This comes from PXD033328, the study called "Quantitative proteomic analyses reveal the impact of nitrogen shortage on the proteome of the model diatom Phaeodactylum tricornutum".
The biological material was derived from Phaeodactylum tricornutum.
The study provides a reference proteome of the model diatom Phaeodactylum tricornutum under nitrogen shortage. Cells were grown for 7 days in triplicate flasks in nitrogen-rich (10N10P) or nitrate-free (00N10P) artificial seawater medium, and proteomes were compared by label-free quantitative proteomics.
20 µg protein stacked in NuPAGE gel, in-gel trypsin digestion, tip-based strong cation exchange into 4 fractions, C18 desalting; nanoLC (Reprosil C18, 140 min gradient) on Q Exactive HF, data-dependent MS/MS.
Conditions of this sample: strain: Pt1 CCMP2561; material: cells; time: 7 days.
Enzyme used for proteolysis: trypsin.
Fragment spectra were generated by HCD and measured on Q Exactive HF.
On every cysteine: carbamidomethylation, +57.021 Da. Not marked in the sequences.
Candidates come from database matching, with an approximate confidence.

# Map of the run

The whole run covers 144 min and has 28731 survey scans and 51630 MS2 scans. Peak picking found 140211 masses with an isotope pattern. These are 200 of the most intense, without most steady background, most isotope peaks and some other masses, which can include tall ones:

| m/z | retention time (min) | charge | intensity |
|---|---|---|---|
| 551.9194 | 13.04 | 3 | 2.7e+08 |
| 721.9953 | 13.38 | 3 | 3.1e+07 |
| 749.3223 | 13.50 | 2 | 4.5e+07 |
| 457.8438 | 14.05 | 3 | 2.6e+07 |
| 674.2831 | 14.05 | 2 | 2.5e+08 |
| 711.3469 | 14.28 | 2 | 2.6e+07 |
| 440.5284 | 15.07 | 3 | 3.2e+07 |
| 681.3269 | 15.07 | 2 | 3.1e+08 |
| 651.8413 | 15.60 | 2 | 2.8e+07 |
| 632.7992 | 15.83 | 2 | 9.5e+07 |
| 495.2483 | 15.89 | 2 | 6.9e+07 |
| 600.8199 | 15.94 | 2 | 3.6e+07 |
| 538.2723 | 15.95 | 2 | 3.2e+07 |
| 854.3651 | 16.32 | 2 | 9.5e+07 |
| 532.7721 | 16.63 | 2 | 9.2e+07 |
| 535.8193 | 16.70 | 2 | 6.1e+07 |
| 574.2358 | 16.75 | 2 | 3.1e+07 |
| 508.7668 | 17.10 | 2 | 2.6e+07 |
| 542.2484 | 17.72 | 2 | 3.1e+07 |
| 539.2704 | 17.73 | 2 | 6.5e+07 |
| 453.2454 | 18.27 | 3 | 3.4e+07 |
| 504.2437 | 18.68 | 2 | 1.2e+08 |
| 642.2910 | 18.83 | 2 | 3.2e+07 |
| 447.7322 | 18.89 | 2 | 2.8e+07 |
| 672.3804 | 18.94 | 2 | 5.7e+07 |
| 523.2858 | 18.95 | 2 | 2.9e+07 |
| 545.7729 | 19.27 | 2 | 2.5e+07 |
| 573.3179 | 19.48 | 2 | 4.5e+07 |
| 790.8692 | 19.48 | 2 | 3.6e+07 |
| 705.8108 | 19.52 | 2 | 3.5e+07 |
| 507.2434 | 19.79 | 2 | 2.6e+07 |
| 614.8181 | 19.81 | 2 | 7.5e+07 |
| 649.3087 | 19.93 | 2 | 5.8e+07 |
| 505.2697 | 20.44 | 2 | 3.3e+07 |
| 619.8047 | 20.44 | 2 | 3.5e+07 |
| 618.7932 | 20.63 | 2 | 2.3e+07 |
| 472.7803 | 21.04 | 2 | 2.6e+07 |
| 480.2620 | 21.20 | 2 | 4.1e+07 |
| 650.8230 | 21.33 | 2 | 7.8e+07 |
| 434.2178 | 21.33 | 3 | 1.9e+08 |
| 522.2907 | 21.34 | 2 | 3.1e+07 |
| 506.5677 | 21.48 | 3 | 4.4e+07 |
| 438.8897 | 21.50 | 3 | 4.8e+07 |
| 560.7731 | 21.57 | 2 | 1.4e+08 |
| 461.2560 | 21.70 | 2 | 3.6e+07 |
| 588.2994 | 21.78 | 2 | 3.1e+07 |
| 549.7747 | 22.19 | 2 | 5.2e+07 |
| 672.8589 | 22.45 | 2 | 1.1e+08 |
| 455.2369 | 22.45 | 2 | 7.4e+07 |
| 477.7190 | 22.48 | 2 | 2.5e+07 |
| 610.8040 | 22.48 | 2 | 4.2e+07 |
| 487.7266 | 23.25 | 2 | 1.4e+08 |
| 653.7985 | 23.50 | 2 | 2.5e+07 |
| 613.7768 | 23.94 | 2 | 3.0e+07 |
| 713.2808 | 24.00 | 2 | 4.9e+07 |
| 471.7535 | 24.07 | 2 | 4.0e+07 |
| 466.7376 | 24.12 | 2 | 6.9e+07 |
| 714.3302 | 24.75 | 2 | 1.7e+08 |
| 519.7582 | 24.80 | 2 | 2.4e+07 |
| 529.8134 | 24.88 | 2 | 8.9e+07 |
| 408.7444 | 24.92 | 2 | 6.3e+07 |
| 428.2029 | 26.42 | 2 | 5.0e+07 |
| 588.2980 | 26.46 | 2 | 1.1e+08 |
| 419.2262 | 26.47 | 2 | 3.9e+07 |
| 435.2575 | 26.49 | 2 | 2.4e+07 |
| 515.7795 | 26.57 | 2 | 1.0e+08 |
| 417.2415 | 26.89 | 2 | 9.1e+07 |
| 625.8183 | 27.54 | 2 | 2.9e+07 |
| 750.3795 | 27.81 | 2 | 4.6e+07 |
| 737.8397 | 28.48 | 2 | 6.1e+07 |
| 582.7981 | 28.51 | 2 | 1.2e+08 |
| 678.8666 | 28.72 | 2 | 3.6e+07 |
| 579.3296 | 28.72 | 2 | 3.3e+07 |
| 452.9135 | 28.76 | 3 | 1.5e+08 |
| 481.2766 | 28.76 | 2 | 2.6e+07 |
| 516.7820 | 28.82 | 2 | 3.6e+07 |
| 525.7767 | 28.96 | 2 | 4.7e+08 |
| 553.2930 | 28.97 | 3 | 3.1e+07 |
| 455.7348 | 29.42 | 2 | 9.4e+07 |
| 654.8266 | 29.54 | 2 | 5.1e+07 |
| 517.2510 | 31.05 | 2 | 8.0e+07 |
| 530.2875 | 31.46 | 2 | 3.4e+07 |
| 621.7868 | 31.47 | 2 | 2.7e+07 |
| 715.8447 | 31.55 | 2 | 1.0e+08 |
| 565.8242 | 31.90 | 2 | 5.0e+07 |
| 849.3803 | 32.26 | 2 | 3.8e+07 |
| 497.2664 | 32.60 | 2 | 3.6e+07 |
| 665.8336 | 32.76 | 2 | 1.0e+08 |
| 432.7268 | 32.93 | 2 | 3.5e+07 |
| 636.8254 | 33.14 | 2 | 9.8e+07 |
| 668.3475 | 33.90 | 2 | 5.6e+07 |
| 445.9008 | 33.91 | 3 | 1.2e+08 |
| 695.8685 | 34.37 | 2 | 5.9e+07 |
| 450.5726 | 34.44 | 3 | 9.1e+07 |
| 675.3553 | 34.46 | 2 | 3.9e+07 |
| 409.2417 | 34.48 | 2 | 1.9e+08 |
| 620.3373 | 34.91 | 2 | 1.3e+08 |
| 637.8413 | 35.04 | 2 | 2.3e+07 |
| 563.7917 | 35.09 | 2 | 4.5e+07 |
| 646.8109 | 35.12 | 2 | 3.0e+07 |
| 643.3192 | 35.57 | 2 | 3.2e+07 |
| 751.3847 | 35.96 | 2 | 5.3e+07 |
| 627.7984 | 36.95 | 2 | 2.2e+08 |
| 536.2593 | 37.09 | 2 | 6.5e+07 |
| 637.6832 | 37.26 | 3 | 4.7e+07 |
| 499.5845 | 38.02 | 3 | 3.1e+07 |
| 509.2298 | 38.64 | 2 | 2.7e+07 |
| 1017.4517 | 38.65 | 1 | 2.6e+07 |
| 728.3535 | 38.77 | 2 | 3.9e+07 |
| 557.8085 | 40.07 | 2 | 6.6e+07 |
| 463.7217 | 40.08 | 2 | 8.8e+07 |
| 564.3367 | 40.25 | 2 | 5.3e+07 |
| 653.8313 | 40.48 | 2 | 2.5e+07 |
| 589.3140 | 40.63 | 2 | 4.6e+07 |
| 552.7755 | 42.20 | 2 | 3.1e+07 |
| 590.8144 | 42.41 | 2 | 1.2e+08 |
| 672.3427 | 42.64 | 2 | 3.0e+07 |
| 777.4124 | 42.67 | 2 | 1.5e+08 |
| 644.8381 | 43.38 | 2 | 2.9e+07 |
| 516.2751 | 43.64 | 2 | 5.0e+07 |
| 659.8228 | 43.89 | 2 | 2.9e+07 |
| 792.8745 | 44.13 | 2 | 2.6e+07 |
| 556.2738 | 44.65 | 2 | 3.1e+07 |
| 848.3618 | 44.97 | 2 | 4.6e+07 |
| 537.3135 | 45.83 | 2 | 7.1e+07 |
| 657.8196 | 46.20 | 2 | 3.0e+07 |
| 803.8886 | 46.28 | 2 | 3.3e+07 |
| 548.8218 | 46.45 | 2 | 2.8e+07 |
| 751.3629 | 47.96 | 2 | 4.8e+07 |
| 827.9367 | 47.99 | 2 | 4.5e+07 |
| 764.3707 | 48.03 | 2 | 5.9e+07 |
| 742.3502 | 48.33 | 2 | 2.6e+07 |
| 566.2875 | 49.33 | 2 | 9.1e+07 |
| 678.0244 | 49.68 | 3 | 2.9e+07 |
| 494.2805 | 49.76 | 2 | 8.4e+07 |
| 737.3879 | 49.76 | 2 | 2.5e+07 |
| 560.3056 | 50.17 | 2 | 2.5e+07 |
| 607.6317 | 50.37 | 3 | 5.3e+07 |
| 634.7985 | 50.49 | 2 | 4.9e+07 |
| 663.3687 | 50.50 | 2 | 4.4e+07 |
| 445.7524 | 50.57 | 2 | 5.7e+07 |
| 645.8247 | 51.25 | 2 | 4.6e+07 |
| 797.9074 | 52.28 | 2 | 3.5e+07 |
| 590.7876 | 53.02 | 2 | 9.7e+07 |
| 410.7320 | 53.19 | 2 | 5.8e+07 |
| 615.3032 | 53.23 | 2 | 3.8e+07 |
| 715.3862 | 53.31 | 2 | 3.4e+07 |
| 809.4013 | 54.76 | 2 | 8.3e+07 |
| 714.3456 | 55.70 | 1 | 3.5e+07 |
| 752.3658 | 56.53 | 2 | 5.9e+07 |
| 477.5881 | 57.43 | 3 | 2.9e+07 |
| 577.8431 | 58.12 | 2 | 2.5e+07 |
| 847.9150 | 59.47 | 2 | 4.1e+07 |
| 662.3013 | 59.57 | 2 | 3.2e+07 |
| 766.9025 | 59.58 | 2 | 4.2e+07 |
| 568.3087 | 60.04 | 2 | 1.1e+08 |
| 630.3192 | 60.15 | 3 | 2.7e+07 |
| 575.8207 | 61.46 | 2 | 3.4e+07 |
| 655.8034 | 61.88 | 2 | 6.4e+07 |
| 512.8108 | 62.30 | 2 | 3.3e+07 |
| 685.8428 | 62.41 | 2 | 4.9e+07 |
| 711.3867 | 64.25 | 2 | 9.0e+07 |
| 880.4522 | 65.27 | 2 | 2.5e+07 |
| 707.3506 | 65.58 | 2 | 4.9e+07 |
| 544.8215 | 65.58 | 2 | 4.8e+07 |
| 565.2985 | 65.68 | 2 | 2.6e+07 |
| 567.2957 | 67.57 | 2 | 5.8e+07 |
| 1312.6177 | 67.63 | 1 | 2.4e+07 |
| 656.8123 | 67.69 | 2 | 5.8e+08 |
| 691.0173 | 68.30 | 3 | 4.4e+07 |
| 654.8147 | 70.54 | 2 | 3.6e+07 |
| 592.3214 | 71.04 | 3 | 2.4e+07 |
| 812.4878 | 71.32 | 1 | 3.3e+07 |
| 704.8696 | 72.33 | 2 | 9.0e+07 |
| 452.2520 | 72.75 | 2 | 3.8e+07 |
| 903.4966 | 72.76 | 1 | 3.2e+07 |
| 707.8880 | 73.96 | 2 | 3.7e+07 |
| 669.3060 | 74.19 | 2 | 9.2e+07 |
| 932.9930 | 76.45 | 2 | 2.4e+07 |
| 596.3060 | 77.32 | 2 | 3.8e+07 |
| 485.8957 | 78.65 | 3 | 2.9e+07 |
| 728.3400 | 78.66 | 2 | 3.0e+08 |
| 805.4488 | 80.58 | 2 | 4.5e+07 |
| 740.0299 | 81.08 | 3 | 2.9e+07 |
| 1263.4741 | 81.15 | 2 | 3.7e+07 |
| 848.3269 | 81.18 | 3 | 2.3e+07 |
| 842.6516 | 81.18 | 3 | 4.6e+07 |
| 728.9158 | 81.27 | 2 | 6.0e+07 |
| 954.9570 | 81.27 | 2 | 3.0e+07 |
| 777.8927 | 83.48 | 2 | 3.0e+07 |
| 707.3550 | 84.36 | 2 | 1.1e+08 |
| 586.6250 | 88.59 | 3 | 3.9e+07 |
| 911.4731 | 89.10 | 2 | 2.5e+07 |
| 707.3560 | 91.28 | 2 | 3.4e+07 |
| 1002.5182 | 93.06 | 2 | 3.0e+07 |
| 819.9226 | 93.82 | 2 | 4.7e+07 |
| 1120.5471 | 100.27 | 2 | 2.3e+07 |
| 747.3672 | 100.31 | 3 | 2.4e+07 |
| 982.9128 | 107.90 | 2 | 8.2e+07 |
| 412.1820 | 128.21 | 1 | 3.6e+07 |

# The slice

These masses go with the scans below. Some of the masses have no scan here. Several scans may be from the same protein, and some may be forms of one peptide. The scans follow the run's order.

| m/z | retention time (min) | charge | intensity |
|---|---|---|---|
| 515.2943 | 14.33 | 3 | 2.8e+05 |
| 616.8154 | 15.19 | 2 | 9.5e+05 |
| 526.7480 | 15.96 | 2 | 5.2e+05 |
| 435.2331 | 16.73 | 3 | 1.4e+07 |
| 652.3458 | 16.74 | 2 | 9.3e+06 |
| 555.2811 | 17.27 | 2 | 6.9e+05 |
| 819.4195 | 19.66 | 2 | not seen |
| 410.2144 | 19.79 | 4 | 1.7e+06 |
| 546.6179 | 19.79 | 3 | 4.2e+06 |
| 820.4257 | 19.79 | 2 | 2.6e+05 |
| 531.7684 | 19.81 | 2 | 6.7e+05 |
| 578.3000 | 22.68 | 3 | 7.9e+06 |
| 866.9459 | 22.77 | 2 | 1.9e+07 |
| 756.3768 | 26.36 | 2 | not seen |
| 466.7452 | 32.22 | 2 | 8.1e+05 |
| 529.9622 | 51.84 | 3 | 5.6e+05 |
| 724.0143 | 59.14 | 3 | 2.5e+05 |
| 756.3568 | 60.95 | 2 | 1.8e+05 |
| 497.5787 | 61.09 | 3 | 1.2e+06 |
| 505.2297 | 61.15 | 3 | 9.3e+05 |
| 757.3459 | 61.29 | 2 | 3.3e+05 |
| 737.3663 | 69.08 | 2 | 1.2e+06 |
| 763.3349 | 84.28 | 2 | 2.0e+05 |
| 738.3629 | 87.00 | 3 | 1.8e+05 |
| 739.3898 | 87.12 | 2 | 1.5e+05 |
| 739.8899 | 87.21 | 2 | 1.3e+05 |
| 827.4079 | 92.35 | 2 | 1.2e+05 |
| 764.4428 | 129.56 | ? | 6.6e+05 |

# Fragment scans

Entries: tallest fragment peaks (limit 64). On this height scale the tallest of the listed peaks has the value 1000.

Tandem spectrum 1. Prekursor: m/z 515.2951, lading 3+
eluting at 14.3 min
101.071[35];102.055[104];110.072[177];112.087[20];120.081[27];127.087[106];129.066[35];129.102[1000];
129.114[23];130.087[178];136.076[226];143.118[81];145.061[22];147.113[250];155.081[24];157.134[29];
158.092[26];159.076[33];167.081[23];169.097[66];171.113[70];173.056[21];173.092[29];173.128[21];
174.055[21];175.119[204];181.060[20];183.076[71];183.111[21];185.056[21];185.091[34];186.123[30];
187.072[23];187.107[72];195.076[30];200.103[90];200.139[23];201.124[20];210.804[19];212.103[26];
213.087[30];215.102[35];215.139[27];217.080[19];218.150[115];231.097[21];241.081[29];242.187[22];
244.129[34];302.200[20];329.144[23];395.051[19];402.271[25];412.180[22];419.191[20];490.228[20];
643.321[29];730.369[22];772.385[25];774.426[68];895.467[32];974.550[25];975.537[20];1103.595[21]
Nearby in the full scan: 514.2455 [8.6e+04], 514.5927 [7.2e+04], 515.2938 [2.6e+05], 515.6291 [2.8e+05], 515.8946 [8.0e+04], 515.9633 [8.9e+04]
Call: LKAQETVDKEAIAK
Match confidence: 0.99
Marked peaks: 101.071 [immonium Q] | 102.055 [immonium E] | 129.102 [y1-H2O+] | 130.087 [y1-NH3+] | 147.113 [y1+] | 200.139 [y2-H2O+] | 201.124 [y2-NH3+] | 218.150 [y2+] | 242.187 [b2+] | 402.271 [y4+] | 974.550 [y9+] | 1103.595 [y10+]

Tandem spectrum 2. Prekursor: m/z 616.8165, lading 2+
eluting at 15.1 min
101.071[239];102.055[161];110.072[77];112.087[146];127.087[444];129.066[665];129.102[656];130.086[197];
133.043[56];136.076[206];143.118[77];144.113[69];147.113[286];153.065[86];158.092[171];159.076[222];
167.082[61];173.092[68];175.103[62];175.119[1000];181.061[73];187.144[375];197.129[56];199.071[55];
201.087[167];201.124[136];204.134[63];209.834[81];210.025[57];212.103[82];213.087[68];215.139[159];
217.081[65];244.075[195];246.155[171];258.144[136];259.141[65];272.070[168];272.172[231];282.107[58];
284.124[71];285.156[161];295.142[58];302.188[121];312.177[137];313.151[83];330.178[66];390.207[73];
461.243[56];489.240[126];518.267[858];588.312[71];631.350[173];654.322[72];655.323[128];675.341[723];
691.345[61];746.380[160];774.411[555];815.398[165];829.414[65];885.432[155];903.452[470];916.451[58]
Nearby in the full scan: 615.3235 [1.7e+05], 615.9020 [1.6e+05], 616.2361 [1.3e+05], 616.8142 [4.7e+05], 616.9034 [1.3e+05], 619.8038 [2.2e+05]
Call: no confident match

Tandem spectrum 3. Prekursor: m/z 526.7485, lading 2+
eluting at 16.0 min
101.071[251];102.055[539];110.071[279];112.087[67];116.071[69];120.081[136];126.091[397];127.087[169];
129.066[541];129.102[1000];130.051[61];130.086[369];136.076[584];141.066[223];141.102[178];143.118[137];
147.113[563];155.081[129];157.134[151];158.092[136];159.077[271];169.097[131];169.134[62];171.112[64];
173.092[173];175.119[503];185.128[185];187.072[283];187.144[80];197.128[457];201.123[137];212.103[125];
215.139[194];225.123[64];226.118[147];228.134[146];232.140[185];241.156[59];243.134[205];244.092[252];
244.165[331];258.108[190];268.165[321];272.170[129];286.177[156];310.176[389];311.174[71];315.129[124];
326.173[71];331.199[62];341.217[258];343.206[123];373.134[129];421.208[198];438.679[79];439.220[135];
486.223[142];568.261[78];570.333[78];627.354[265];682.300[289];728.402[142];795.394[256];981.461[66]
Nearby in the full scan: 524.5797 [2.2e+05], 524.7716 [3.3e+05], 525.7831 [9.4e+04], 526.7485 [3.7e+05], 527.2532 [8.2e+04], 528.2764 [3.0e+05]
Call: AGELNEEYK
Match confidence: 0.99
Marked peaks: 101.071 [a2+] | 102.055 [immonium E] | 129.066 [b2+] | 129.102 [y1-H2O+] | 130.086 [y1-NH3+] | 136.076 [immonium Y] | 147.113 [y1+] | 258.108 [b3+] | 310.176 [y2+] | 373.134 [int. NEE] | 421.208 [y3-H2O+] | 439.220 [y3+] | 486.223 [int. ELNE] | 568.261 [y4+] | 682.300 [y5+] | 795.394 [y6+] | 981.461 [y8+]

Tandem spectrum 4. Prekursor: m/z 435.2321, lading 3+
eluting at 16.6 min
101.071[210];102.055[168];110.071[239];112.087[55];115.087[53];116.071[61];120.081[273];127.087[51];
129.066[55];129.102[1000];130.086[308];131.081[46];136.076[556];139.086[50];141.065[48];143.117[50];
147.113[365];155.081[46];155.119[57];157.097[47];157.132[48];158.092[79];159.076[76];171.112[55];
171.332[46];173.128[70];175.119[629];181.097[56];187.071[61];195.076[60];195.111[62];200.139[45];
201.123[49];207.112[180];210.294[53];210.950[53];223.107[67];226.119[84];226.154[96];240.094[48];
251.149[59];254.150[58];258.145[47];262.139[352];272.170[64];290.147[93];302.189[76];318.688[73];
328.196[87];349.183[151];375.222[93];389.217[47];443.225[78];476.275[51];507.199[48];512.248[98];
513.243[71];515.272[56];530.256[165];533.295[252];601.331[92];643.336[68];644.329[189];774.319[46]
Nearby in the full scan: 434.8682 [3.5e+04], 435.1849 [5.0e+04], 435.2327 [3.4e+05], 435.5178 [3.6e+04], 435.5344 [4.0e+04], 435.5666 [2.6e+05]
Call: KAQDSLQGTLDK
Match confidence: 0.99
Marked peaks: 101.071 [immonium Q] | 129.102 [y1-H2O+] | 130.086 [y1-NH3+] | 147.113 [y1+] | 200.139 [b2+] | 258.145 [y5-H2O++] | 262.139 [y2+] | 328.196 [b3+] | 375.222 [y3+] | 443.225 [b4+] | 476.275 [y4+] | 512.248 [b5-H2O+] | 530.256 [b5+] | 533.295 [y5+] | 643.336 [b6+] | 644.329 [y6-NH3+]

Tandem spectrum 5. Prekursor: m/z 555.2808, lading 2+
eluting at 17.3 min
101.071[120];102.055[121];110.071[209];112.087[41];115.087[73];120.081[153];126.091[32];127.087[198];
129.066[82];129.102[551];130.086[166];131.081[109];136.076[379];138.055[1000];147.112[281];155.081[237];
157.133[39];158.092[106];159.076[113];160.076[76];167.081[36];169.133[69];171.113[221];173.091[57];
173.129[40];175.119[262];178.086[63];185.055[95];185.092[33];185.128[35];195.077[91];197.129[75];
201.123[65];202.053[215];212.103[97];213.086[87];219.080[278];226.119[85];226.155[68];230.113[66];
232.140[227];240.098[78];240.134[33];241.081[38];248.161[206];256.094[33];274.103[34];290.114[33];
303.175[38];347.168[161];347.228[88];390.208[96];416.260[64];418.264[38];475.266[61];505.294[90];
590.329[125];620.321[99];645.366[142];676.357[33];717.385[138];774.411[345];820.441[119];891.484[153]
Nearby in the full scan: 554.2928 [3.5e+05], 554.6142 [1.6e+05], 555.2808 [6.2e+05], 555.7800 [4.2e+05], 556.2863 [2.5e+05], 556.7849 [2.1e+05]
Call: AM[Oxidation]ASIN[Deamidated]SAVTK
Match confidence: 0.99
Marked peaks: 129.102 [y1-H2O+] | 130.086 [y1-NH3+] | 147.112 [y1+] | 155.081 [b2-CH4SO+] | 219.080 [b2+] | 226.119 [b3-CH4SO+] | 248.161 [y2+] | 290.114 [b3+] | 347.228 [y3+] | 418.264 [y4+] | 505.294 [y5+] | 620.321 [y6+] | 820.441 [y8+] | 891.484 [y9+]

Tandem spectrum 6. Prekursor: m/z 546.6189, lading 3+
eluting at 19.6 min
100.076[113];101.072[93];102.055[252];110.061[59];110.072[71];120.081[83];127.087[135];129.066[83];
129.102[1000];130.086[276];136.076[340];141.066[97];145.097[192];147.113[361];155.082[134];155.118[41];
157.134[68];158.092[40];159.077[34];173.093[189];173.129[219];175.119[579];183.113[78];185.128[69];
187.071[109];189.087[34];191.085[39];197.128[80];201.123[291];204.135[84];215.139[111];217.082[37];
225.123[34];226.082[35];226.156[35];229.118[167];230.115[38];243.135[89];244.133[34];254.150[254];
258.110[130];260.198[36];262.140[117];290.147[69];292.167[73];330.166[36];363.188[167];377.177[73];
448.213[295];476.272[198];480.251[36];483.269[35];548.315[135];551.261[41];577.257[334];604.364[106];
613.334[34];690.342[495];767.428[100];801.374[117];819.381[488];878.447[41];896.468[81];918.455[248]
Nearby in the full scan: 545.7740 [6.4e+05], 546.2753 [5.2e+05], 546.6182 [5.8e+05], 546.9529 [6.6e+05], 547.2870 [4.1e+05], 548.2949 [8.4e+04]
Call: KAGELNEEYKLTDK
Match confidence: 0.99
Marked peaks: 102.055 [immonium E] | 129.102 [y1-H2O+] | 130.086 [y1-NH3+] | 136.076 [immonium Y] | 147.113 [y1+] | 173.093 [y3-H2O++] | 183.113 [b2-NH3+] | 244.133 [y2-H2O+] | 258.110 [int. AGE] | 262.140 [y2+] | 330.166 [int. LTD] | 363.188 [y3+] | 476.272 [y4+] | 604.364 [y5+] | 613.334 [b6+] | 767.428 [y6+] | 896.468 [y7+]
Likely co-fragmented peptide: ATVELEASDR (2+), giving 175.119 [y1+] | 290.147 [y2+] | 377.177 [y3+] | 448.213 [y4+] | 577.257 [y5+] | 690.342 [y6+] | 819.381 [y7+] | 918.455 [y8+]

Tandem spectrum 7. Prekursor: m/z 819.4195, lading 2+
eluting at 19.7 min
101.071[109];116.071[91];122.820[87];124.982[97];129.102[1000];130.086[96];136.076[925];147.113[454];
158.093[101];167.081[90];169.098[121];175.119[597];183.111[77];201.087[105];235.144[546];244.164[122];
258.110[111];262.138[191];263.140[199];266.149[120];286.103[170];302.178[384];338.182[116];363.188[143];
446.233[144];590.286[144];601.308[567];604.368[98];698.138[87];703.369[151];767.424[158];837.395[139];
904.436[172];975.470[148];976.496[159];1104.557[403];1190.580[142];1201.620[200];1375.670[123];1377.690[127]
The same neutral mass as scan 6, at another charge and at about the same time. Recurring here: scan 6's y1+, y2+, y3+, y5+ and y6+.
Call: KAGELNEEYKLTDK
Match confidence: 0.90
Marked peaks: 129.102 [y1-H2O+] | 130.086 [y1-NH3+] | 136.076 [immonium Y] | 147.113 [y1+] | 183.111 [b2-NH3+] | 258.110 [int. AGE] | 262.138 [y2+] | 363.188 [y3+] | 604.368 [y5+] | 767.424 [y6+]

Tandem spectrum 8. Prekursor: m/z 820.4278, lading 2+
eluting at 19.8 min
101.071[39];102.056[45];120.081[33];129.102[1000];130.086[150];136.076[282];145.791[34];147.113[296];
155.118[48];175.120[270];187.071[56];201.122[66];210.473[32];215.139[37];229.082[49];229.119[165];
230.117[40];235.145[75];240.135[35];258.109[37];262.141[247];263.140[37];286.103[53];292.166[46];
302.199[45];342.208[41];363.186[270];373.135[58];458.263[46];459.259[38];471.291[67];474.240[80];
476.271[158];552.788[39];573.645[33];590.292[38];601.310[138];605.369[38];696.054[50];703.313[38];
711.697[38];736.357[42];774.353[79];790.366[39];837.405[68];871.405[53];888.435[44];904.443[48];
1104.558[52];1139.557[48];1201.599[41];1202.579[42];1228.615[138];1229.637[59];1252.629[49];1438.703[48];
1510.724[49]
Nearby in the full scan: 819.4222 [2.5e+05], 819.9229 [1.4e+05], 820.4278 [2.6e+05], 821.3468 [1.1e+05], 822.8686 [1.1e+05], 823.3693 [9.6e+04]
Call: KAGELNEEYKLTDK selected as M+2
Match confidence: 0.99
Marked peaks: 102.056 [immonium E] | 129.102 [y1-H2O+] | 130.086 [y1-NH3+] | 136.076 [immonium Y] | 147.113 [y1+] | 240.135 [b3-NH3+] | 258.109 [int. AGE] | 262.141 [y2+] | 363.186 [y3+] | 373.135 [int. NEE] | 458.263 [y4-H2O+] | 476.271 [y4+] | 871.405 [b8+] | 1139.557 [y9+] | 1252.629 [y10+] | 1438.703 [y12+]

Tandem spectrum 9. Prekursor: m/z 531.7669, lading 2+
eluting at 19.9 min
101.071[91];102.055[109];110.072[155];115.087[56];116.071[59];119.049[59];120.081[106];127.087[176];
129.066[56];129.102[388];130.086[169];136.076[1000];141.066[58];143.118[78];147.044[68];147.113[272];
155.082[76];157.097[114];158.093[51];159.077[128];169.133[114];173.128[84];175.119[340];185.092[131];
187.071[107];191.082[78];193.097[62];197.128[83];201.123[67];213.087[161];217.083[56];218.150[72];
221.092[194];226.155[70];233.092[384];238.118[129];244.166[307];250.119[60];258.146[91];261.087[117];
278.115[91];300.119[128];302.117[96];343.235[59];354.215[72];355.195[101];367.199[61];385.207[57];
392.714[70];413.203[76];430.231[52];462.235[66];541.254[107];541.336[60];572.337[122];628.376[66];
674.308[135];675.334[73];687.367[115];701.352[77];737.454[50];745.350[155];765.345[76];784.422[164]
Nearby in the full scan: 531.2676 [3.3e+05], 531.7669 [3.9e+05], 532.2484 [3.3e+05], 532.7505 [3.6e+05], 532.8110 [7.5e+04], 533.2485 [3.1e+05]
Call: YNPDSLQPK selected as M+1
Match confidence: 0.99
Marked peaks: 101.071 [immonium Q] | 129.102 [y1-H2O+] | 130.086 [y1-NH3+] | 136.076 [immonium Y] | 147.113 [y1+] | 226.155 [y2-H2O+] | 244.166 [y2+] | 250.119 [a2+] | 261.087 [b2-NH3+] | 278.115 [b2+] | 300.119 [int. PDS] | 354.215 [y3-H2O+] | 355.195 [y3-NH3+] | 392.714 [y7++] | 413.203 [int. PDSL] | 572.337 [y5+] | 687.367 [y6+] | 784.422 [y7+]

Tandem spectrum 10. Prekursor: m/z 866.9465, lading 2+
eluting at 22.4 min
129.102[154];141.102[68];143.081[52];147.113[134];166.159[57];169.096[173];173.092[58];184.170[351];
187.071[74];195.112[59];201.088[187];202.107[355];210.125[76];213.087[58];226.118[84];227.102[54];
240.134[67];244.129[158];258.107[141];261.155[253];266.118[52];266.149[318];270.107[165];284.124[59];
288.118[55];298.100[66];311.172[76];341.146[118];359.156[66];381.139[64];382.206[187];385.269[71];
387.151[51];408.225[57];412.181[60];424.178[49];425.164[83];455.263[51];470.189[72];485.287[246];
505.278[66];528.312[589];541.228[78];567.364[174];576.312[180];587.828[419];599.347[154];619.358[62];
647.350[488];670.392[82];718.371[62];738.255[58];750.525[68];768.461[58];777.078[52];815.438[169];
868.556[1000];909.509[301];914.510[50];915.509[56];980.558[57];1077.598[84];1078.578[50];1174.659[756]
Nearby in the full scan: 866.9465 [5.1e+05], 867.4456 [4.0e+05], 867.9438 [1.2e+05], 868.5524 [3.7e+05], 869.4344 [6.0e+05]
Call: AEGETAPPAPAAAAPAVNK
Match confidence: 0.99
Marked peaks: 129.102 [y1-H2O+] | 147.113 [y1+] | 173.092 [a2+] | 201.088 [b2+] | 240.134 [int. APA] | 244.129 [y2-NH3+] | 258.107 [b3+] | 261.155 [y2+] | 266.149 [int. APP] | 270.107 [int. GET-H2O] | 288.118 [int. GET] | 311.172 [int. APAA] | 359.156 [a4+] | 382.206 [int. PAVN] | 387.151 [b4+] | 408.225 [int. PAPAA] | 455.263 [y10++] | 470.189 [b5-H2O+] | 505.278 [int. PPAPAA] | 528.312 [y5+] | 541.228 [b6-H2O+] | 587.828 [y13++] | 599.347 [y6+] | 670.392 [y7+] | 909.509 [y10+] | 980.558 [y11+] | 1077.598 [y12+] | 1174.659 [y13+]

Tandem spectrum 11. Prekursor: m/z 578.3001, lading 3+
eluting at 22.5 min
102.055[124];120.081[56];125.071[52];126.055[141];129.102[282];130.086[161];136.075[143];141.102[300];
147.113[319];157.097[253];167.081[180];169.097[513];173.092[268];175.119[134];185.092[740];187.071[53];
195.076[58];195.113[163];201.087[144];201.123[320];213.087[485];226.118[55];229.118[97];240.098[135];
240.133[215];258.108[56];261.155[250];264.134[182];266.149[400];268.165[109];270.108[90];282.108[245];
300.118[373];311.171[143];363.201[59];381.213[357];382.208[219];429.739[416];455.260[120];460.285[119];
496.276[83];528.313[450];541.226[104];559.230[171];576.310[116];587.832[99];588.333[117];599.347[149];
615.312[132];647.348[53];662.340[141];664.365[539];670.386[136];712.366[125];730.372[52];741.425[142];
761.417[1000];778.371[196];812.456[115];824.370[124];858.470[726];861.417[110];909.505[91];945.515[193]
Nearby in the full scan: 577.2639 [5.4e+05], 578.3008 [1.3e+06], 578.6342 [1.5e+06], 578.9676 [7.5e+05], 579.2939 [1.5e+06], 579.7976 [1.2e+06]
Same neutral mass as scan 10, in a different charge state and at about the same time. Shared peaks include that scan's y1+, y2+, y5+, y6+, y7+, y10+, y10++ and y13++.
Call: AEGETAPPAPAAAAPAVNK
Match confidence: 0.99
Marked peaks: 102.055 [immonium E] | 129.102 [y1-H2O+] | 130.086 [y1-NH3+] | 147.113 [y1+] | 173.092 [a2+] | 201.087 [b2+] | 240.098 [b3-H2O+] | 240.133 [int. APA] | 258.108 [b3+] | 261.155 [y2+] | 266.149 [int. APP] | 268.165 [int. PAV] | 311.171 [int. APAA] | 363.201 [int. PPAP] | 382.208 [int. PAVN] | 455.260 [y10++] | 528.313 [y5+] | 541.226 [b6-H2O+] | 559.230 [b6+] | 587.832 [y13++] | 588.333 [y13++ iso1] | 599.347 [y6+] | 670.386 [y7+] | 741.425 [y8+] | 812.456 [y9+] | 824.370 [b9+] | 909.505 [y10+]

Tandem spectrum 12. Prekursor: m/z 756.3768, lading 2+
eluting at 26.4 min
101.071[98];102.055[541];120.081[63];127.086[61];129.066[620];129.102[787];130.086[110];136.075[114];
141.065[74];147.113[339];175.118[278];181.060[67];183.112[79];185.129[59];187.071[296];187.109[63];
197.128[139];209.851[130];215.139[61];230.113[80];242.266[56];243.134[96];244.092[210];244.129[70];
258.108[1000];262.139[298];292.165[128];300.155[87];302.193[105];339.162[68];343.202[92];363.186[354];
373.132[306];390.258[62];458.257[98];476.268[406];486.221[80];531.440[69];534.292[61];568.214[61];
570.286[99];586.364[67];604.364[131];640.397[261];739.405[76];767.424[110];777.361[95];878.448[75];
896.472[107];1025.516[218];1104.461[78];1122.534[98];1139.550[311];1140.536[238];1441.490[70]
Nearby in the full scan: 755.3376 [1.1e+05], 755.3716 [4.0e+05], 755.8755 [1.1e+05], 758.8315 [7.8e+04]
Call: AGELNEEYKLTDK selected as M+2
Match confidence: 0.98
Marked peaks: 101.071 [a2+] | 102.055 [immonium E] | 129.066 [b2+] | 129.102 [y1-H2O+] | 130.086 [y1-NH3+] | 136.075 [immonium Y] | 147.113 [y1+] | 187.071 [int. GE] | 197.128 [int. LT-H2O] | 215.139 [int. LT] | 230.113 [a3+] | 243.134 [int. EL] | 244.092 [int. NE] | 244.129 [y2-H2O+] | 258.108 [b3+] | 262.139 [y2+] | 292.165 [int. YK] | 300.155 [int. GEL] | 363.186 [y3+] | 373.132 [int. NEE] | 458.257 [y4-H2O+] | 476.268 [y4+] | 486.221 [int. ELNE] | 534.292 [int. EYKL] | 570.286 [y9++] | 586.364 [y5-H2O+] | 604.364 [y5+] | 767.424 [y6+] | 878.448 [y7-H2O+] | 896.472 [y7+] | 1025.516 [y8+] | 1122.534 [y9-NH3+] | 1139.550 [y9+]

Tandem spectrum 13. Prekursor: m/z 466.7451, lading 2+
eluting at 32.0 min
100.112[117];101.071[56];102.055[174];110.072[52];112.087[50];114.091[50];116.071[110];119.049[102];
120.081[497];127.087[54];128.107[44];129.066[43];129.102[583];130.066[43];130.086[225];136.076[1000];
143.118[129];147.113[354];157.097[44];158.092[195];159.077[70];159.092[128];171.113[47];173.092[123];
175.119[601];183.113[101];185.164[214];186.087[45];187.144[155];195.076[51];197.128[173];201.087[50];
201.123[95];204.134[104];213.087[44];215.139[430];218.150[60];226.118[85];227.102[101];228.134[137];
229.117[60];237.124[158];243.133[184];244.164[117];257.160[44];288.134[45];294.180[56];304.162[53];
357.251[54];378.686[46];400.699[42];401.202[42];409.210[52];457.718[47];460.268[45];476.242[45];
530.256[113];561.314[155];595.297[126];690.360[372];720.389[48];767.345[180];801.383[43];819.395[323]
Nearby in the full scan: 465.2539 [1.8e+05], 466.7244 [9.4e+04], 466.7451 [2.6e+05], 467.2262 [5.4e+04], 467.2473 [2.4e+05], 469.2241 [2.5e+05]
Call: IEETWVR
Match confidence: 0.99
Marked peaks: 102.055 [immonium E] | 112.087 [immonium R-NH3] | 158.092 [y1-NH3+] | 159.092 [immonium W] | 175.119 [y1+] | 215.139 [a2+] | 243.133 [b2+] | 257.160 [y2-NH3+] | 401.202 [y6-H2O++] | 460.268 [y3+] | 561.314 [y4+] | 690.360 [y5+] | 801.383 [y6-H2O+] | 819.395 [y6+]

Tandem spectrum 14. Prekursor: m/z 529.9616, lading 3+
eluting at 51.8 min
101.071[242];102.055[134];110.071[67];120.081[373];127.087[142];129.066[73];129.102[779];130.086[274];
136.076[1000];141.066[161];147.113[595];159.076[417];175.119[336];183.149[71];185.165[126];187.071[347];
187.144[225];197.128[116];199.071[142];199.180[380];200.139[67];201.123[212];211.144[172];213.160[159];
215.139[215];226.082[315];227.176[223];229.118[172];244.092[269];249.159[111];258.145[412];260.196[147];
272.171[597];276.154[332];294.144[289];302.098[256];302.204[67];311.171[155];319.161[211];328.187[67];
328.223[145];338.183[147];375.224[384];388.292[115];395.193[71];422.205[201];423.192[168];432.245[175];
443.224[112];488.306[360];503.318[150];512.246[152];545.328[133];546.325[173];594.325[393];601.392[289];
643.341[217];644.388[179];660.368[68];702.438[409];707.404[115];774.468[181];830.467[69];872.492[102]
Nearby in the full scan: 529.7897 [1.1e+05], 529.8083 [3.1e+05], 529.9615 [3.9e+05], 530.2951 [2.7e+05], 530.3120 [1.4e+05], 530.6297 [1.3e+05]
Call: unknown

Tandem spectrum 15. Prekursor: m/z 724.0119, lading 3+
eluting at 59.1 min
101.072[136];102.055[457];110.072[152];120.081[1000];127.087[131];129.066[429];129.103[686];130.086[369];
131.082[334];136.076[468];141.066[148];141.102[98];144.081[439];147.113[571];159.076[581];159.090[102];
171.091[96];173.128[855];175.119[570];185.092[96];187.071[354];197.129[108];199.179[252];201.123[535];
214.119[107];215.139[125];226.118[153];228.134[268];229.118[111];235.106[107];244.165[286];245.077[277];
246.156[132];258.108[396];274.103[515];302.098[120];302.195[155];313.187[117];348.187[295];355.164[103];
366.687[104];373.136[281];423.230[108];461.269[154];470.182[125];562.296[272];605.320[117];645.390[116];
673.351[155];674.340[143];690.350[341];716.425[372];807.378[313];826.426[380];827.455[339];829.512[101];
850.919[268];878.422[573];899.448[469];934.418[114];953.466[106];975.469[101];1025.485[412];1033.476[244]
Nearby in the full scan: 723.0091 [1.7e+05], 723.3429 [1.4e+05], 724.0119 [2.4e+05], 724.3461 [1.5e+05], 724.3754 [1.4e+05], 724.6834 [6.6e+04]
Call: AGEDPPTLGHELFETNESVK
Match confidence: 0.90
Marked peaks: 101.072 [a2+] | 102.055 [immonium E] | 110.072 [immonium H] | 120.081 [immonium F] | 129.066 [b2+] | 129.103 [y1-H2O+] | 130.086 [y1-NH3+] | 147.113 [y1+] | 258.108 [b3+] | 302.098 [int. GED] | 373.136 [b4+] | 470.182 [b5+] | 850.919 [y15++] | 899.448 [y16++] | 953.466 [y8+] | 975.469 [b10+]

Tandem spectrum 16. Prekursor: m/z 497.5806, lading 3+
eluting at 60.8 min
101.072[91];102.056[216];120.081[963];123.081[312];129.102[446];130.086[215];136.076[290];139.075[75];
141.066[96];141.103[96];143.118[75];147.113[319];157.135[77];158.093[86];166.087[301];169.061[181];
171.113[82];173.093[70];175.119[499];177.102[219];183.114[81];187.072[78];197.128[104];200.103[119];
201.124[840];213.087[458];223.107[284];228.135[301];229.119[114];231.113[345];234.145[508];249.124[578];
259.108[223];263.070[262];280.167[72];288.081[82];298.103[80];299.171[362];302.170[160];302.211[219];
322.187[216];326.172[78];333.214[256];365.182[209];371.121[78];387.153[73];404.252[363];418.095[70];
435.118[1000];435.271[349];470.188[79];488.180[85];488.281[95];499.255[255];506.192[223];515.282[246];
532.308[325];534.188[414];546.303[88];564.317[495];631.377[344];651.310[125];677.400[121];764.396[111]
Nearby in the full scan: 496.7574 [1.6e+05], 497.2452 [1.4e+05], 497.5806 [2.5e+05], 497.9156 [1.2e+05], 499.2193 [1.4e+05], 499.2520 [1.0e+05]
Call: M[Oxidation]DGDVPDIVQAVSK selected as M+1
Match confidence: 0.99
Marked peaks: 101.072 [immonium Q] | 129.102 [y1-H2O+] | 130.086 [y1-NH3+] | 147.113 [y1+] | 234.145 [y2+] | 263.070 [b2+] | 288.081 [int. DGD] | 299.171 [int. VQA] | 326.172 [int. PDI] | 333.214 [y3+] | 371.121 [b4-CH4SO+] | 387.153 [int. DGDV] | 404.252 [y4+] | 435.118 [b4+] | 470.188 [b5-CH4SO+] | 506.192 [a5+] | 515.282 [y5-NH3+] | 532.308 [y5+] | 534.188 [b5+] | 631.377 [y6+]

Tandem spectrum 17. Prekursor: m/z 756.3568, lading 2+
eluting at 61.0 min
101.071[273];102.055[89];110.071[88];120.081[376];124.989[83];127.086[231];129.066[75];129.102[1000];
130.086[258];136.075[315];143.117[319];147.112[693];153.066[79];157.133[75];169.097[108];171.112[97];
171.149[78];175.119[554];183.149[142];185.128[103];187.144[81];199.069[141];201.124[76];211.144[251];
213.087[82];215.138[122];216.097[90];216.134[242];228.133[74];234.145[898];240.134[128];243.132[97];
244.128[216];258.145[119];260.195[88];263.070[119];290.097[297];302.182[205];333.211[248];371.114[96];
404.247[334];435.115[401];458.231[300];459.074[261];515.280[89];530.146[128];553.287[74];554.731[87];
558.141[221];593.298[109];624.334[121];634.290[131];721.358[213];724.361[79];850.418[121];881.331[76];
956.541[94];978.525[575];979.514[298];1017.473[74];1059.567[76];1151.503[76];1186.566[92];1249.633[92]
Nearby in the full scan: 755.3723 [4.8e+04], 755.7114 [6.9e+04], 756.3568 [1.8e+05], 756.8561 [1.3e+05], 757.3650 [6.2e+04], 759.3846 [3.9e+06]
Call: M[Oxidation]DGDVPDIVQAVSK with a sodium ion in place of a proton (+21.982 Da); the site is not settled
Match confidence: 0.90
Marked peaks: 101.071 [immonium Q] | 129.102 [y1-H2O+] | 130.086 [y1-NH3+] | 147.112 [y1+] | 199.069 [b2-CH4SO+] | 216.134 [y2-H2O+] | 234.145 [y2+] | 240.134 [int. AVS-H2O] | 258.145 [int. AVS] | 263.070 [b2+] | 333.211 [y3+] | 404.247 [y4+] | 435.115 [b4+] | 515.280 [y5-NH3+] | 881.331 [b8+] | 978.525 [y9+] | 1059.567 [y10-H2O+] | 1249.633 [y12+]

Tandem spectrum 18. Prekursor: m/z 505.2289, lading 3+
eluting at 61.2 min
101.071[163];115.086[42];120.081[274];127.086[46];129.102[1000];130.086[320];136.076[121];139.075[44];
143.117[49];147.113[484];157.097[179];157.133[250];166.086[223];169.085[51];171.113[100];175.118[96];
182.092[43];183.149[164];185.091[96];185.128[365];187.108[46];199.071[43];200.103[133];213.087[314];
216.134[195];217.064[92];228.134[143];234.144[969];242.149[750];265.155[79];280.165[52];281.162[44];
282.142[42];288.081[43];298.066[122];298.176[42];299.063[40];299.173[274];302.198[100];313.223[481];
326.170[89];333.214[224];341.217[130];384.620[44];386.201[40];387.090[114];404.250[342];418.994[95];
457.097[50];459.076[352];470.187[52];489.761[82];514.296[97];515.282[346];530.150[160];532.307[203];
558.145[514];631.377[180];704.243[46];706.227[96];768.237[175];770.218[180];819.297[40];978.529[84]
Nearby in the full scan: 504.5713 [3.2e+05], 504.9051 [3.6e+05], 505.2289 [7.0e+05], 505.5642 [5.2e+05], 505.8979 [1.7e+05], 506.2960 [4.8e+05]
Compared with scan 17, this peptide measures about 1.97 Da heavier. Shared peaks include that scan's y1+, y2+, y3+ and y4+.
Call: M[Oxidation]DGDVPDIVQAVSK + an aluminium ion in place of three protons (+23.958 Da) (site open)
Match confidence: 0.90
Marked peaks: 101.071 [immonium Q] | 129.102 [y1-H2O+] | 130.086 [y1-NH3+] | 147.113 [y1+] | 199.071 [b2-CH4SO+] | 216.134 [y2-H2O+] | 234.144 [y2+] | 299.173 [int. VQA] | 326.170 [int. PDI] | 333.214 [y3+] | 341.217 [int. IVQ] | 386.201 [int. QAVS] | 404.250 [y4+] | 459.076 [b4+] | 514.296 [y5-H2O+] | 515.282 [y5-NH3+] | 530.150 [a5+] | 532.307 [y5+] | 558.145 [b5+] | 631.377 [y6+] | 706.227 [b7-CH4SO+] | 770.218 [b7+]

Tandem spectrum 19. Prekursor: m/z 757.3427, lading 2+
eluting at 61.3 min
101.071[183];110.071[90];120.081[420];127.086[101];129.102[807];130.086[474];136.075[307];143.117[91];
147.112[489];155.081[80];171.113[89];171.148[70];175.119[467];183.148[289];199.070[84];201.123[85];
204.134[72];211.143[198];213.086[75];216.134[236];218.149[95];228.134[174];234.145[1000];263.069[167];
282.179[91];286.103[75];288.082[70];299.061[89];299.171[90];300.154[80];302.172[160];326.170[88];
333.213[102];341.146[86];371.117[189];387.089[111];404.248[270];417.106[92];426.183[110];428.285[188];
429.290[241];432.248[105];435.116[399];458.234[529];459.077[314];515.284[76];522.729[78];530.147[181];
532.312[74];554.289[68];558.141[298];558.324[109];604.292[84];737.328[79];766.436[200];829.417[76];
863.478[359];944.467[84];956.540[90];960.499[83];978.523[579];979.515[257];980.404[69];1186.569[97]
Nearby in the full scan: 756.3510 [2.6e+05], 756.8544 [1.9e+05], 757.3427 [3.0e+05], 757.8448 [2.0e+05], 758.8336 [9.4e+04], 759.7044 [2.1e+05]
Same neutral mass as scan 18, at another charge and at about the same time. Recurring here: scan 18's b4+, b5+, y1+, y2+, y3+, y4+ and y5+.
Call: M[Oxidation]DGDVPDIVQAVSK and an aluminium ion in place of three protons (+23.958 Da), position not fixed by the fragments
Match confidence: 0.90
Marked peaks: 101.071 [immonium Q] | 129.102 [y1-H2O+] | 130.086 [y1-NH3+] | 147.112 [y1+] | 199.070 [b2-CH4SO+] | 216.134 [y2-H2O+] | 234.145 [y2+] | 263.069 [b2+] | 299.171 [int. VQA] | 326.170 [int. PDI] | 333.213 [y3+] | 404.248 [y4+] | 459.077 [b4+] | 515.284 [y5-NH3+] | 530.147 [a5+] | 532.312 [y5+] | 558.141 [b5+] | 956.540 [y9+]

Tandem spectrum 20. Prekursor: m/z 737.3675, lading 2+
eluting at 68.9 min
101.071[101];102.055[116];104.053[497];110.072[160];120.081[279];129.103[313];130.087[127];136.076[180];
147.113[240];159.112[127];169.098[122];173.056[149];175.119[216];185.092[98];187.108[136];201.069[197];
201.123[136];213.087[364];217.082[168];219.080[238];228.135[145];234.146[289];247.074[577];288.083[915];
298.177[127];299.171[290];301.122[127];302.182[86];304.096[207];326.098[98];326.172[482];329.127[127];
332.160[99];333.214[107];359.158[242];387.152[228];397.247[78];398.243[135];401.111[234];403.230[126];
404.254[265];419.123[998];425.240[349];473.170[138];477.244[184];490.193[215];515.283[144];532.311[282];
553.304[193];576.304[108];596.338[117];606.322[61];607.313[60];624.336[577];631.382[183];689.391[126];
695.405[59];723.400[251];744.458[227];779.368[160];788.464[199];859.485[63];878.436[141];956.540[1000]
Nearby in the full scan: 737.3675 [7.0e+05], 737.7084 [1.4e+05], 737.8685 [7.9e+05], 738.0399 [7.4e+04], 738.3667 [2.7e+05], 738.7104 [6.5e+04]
Compared with scan 17, this peptide measures about 37.98 Da lighter. The peaks in common include scan 17's y1+, y2+, y3+ and y4+.
Call: MDGDVPDIVQAVSK
Match confidence: 0.99
Marked peaks: 101.071 [immonium Q] | 104.053 [immonium M] | 129.103 [y1-H2O+] | 130.087 [y1-NH3+] | 147.113 [y1+] | 219.080 [a2+] | 234.146 [y2+] | 247.074 [b2+] | 288.083 [int. DGD] | 299.171 [int. VQA] | 304.096 [b3+] | 326.172 [int. PDI] | 333.214 [y3+] | 387.152 [int. DGDV] | 398.243 [int. VQAV] | 401.111 [b4-H2O+] | 404.254 [y4+] | 419.123 [b4+] | 425.240 [int. VPDI] | 515.283 [y5-NH3+] | 532.311 [y5+] | 624.336 [int. PDIVQA] | 631.382 [y6+] | 744.458 [y7+] | 859.485 [y8+] | 956.540 [y9+]

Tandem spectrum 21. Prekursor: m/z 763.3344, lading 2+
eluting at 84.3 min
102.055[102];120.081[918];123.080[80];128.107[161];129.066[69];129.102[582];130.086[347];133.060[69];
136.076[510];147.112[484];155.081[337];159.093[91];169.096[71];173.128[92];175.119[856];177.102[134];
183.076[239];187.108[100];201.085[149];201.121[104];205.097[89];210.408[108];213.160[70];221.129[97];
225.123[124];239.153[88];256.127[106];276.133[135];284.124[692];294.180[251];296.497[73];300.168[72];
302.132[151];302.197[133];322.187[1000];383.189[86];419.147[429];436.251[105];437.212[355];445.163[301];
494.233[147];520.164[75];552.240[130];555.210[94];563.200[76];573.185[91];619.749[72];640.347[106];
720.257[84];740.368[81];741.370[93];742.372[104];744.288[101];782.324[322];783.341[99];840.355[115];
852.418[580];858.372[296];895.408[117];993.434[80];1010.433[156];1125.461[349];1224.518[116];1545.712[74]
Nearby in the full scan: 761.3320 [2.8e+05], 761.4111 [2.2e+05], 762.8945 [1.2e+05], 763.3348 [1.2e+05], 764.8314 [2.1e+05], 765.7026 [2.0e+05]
Call: [Acetyl]-SATVDDLTEDFDR
Match confidence: 0.99
Marked peaks: 102.055 [a1+] | 120.081 [immonium F] | 175.119 [y1+] | 183.076 [b2-H2O+] | 201.085 [b2+] | 284.124 [b3-H2O+] | 302.132 [b3+] | 383.189 [b4-H2O+] | 437.212 [y3+] | 552.240 [y4+] | 782.324 [y6+] | 895.408 [y7+] | 1010.433 [y8+] | 1125.461 [y9+] | 1224.518 [y10+]

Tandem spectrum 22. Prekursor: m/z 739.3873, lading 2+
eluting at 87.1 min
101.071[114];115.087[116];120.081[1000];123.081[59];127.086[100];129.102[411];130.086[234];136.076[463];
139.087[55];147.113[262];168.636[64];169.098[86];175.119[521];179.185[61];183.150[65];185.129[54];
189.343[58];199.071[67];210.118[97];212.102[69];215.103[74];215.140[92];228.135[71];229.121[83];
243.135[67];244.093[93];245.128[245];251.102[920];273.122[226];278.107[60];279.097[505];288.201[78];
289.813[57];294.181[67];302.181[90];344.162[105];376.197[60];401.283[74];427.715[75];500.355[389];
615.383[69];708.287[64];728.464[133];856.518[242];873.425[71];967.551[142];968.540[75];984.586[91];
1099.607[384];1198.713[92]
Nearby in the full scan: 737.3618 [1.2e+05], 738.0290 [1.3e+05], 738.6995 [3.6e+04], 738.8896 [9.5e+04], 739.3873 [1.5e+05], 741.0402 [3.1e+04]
Call: DYVDQQLDVLIR selected as M+1
Match confidence: 0.99
Marked peaks: 101.071 [immonium Q] | 136.076 [immonium Y] | 175.119 [y1+] | 215.103 [int. VD] | 244.093 [int. DQ] | 251.102 [a2+] | 279.097 [b2+] | 288.201 [y2+] | 401.283 [y3+] | 500.355 [y4+] | 615.383 [y5+] | 728.464 [y6+] | 856.518 [y7+] | 967.551 [y8-NH3+] | 984.586 [y8+] | 1099.607 [y9+]

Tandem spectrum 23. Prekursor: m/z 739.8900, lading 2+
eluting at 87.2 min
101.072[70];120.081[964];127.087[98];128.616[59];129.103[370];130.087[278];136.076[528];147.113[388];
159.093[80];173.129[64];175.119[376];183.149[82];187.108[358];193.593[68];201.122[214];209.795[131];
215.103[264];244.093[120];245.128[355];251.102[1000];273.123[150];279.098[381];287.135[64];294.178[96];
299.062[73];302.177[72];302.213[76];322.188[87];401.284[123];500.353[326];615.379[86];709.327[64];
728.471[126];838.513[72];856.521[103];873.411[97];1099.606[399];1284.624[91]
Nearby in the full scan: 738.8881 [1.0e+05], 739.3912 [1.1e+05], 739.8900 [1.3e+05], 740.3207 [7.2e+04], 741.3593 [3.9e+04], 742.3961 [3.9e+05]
Call: DYVDQQLDVLIR selected as M+2
Match confidence: 0.99
Marked peaks: 101.072 [immonium Q] | 136.076 [immonium Y] | 175.119 [y1+] | 187.108 [int. VD-CO] | 215.103 [int. VD] | 244.093 [int. DQ] | 251.102 [a2+] | 279.098 [b2+] | 401.284 [y3+] | 500.353 [y4+] | 615.379 [y5+] | 728.471 [y6+] | 838.513 [y7-H2O+] | 856.521 [y7+] | 1099.606 [y9+]

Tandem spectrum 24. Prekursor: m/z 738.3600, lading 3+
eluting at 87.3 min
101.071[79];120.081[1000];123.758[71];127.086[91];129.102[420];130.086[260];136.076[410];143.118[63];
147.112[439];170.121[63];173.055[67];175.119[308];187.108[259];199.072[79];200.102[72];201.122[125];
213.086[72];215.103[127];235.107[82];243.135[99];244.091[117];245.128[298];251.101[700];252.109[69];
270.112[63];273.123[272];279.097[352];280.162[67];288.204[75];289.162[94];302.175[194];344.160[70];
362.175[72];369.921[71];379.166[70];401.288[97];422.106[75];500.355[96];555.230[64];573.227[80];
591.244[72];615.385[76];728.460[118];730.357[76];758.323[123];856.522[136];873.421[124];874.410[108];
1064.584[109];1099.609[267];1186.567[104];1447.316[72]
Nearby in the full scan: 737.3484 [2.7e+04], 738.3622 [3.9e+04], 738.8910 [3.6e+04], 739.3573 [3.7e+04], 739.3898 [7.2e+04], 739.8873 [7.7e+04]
Call: CM[Oxidation]VAMKDYVDQQLDVLIR
Match confidence: 0.50
Next best: CMVAM[Oxidation]KDYVDQQLDVLIR, probability 0.35
These differ only in where the modification sits.
Marked peaks (best match): 101.071 [immonium Q] | 136.076 [immonium Y] | 175.119 [y1+] | 288.204 [y2+] | 401.288 [y3+] | 500.355 [y4+] | 615.385 [y5+] | 728.460 [y6+] | 856.522 [y7+] | 1099.609 [y9+]

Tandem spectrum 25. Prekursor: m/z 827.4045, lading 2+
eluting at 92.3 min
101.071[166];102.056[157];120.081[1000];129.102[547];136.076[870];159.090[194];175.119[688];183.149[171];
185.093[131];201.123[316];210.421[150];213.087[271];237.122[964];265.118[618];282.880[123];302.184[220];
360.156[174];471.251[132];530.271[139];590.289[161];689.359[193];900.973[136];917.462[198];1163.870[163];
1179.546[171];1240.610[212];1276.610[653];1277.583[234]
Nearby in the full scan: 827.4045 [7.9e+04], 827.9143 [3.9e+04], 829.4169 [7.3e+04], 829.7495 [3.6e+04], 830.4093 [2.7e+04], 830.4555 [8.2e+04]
Call: TYIPDFLDVSAGEAR
Match confidence: 0.90
Marked peaks: 102.056 [immonium E] | 120.081 [immonium F] | 136.076 [immonium Y] | 175.119 [y1+] | 185.093 [int. PD-CO] | 213.087 [int. PD] | 237.122 [a2+] | 265.118 [b2+] | 360.156 [int. PDF] | 590.289 [b5+] | 689.359 [y7+] | 917.462 [y9+] | 1179.546 [y11+] | 1276.610 [y12+]

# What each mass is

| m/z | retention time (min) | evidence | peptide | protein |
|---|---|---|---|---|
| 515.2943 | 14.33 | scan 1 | LKAQETVDKEAIAK | Uncharacterized protein (A0A8J9X013) |
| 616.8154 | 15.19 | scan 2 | not assigned | - |
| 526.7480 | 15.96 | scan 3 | AGELNEEYK | Uncharacterized protein (A0A8J9X013) |
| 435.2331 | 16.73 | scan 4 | KAQDSLQGTLDK | Uncharacterized protein (A0A8J9X013) |
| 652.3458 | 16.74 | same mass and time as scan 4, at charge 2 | KAQDSLQGTLDK | Uncharacterized protein (A0A8J9X013) |
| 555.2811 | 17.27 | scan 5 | AM[Oxidation]ASIN[Deamidated]SAVTK | Uncharacterized protein (A0A8J9X013) |
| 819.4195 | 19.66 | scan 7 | KAGELNEEYKLTDK | Uncharacterized protein (A0A8J9X013) |
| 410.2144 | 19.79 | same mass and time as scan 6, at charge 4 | KAGELNEEYKLTDK | Uncharacterized protein (A0A8J9X013) |
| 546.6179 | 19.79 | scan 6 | KAGELNEEYKLTDK | Uncharacterized protein (A0A8J9X013) |
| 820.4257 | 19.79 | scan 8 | KAGELNEEYKLTDK selected as M+2 | Uncharacterized protein (A0A8J9X013) |
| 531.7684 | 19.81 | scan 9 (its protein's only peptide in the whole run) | YNPDSLQPK selected as M+1 | alpha-L-fucosidase (A0A8J9TM94) (rests on one peptide) |
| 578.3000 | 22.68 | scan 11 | AEGETAPPAPAAAAPAVNK | Uncharacterized protein (A0A8J9X013) |
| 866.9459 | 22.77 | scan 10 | AEGETAPPAPAAAAPAVNK | Uncharacterized protein (A0A8J9X013) |
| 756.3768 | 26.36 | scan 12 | AGELNEEYKLTDK selected as M+2 | Uncharacterized protein (A0A8J9X013) |
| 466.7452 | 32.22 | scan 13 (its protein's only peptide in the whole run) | IEETWVR | Uncharacterized protein (A0A8J9X3B8) (rests on one peptide) |
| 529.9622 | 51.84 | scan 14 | not assigned | - |
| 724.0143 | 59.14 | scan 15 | AGEDPPTLGHELFETNESVK | Domain of unknown function at the cortex 1 domain-containing protein (B7G6C7) |
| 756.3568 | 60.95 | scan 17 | M[Oxidation]DGDVPDIVQAVSK with a sodium ion in place of a proton (+21.982 Da) (unlocalised) | Uncharacterized protein (A0A8J9X013) |
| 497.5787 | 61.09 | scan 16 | M[Oxidation]DGDVPDIVQAVSK selected as M+1 | Uncharacterized protein (A0A8J9X013) |
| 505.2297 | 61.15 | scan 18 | M[Oxidation]DGDVPDIVQAVSK plus an aluminium ion in place of three protons (+23.958 Da), site not determined | Uncharacterized protein (A0A8J9X013) |
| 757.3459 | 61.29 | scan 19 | M[Oxidation]DGDVPDIVQAVSK + an aluminium ion in place of three protons (+23.958 Da) (site open) | Uncharacterized protein (A0A8J9X013) |
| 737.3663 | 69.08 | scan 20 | MDGDVPDIVQAVSK | Uncharacterized protein (A0A8J9X013) |
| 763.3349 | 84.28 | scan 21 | [Acetyl]-SATVDDLTEDFDR | Domain of unknown function at the cortex 1 domain-containing protein (B7G6C7) |
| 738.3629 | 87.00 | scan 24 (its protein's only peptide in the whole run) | CM[Oxidation]VAMKDYVDQQLDVLIR (site uncertain) | Uncharacterized protein (A0A8J9X0W3) (rests on one peptide) |
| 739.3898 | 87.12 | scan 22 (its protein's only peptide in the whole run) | DYVDQQLDVLIR selected as M+1 | Uncharacterized protein (A0A8J9X0W3) (rests on one peptide) |
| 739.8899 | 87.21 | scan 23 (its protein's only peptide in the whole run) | DYVDQQLDVLIR selected as M+2 | Uncharacterized protein (A0A8J9X0W3) (rests on one peptide) |
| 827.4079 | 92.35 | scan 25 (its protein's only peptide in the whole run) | TYIPDFLDVSAGEAR | SANT domain-containing protein (B7FP89) (rests on one peptide) |
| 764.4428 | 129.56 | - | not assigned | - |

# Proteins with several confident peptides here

- Scans 1, 3, 4, 5, 6, 7, 8, 10, 11, 12, 16, 17, 18, 19 and 20: 8 peptides of Uncharacterized protein (PTTT1_LOCUS1265, A0A8J9X013). These scans cover residues 38-56, 108-121, 142-167 and 209-233 of its 241 residues.
- Scans 15 and 21: 2 peptides of Domain of unknown function at the cortex 1 domain-containing protein (PHATRDRAFT_48211, B7G6C7). These scans cover residues 2-14 and 188-207 of its 344 residues.
- Scans 22, 23 and 24: 2 peptides of Uncharacterized protein (PTTT1_LOCUS13550, A0A8J9X0W3). These scans cover residues 296-313 of its 515 residues.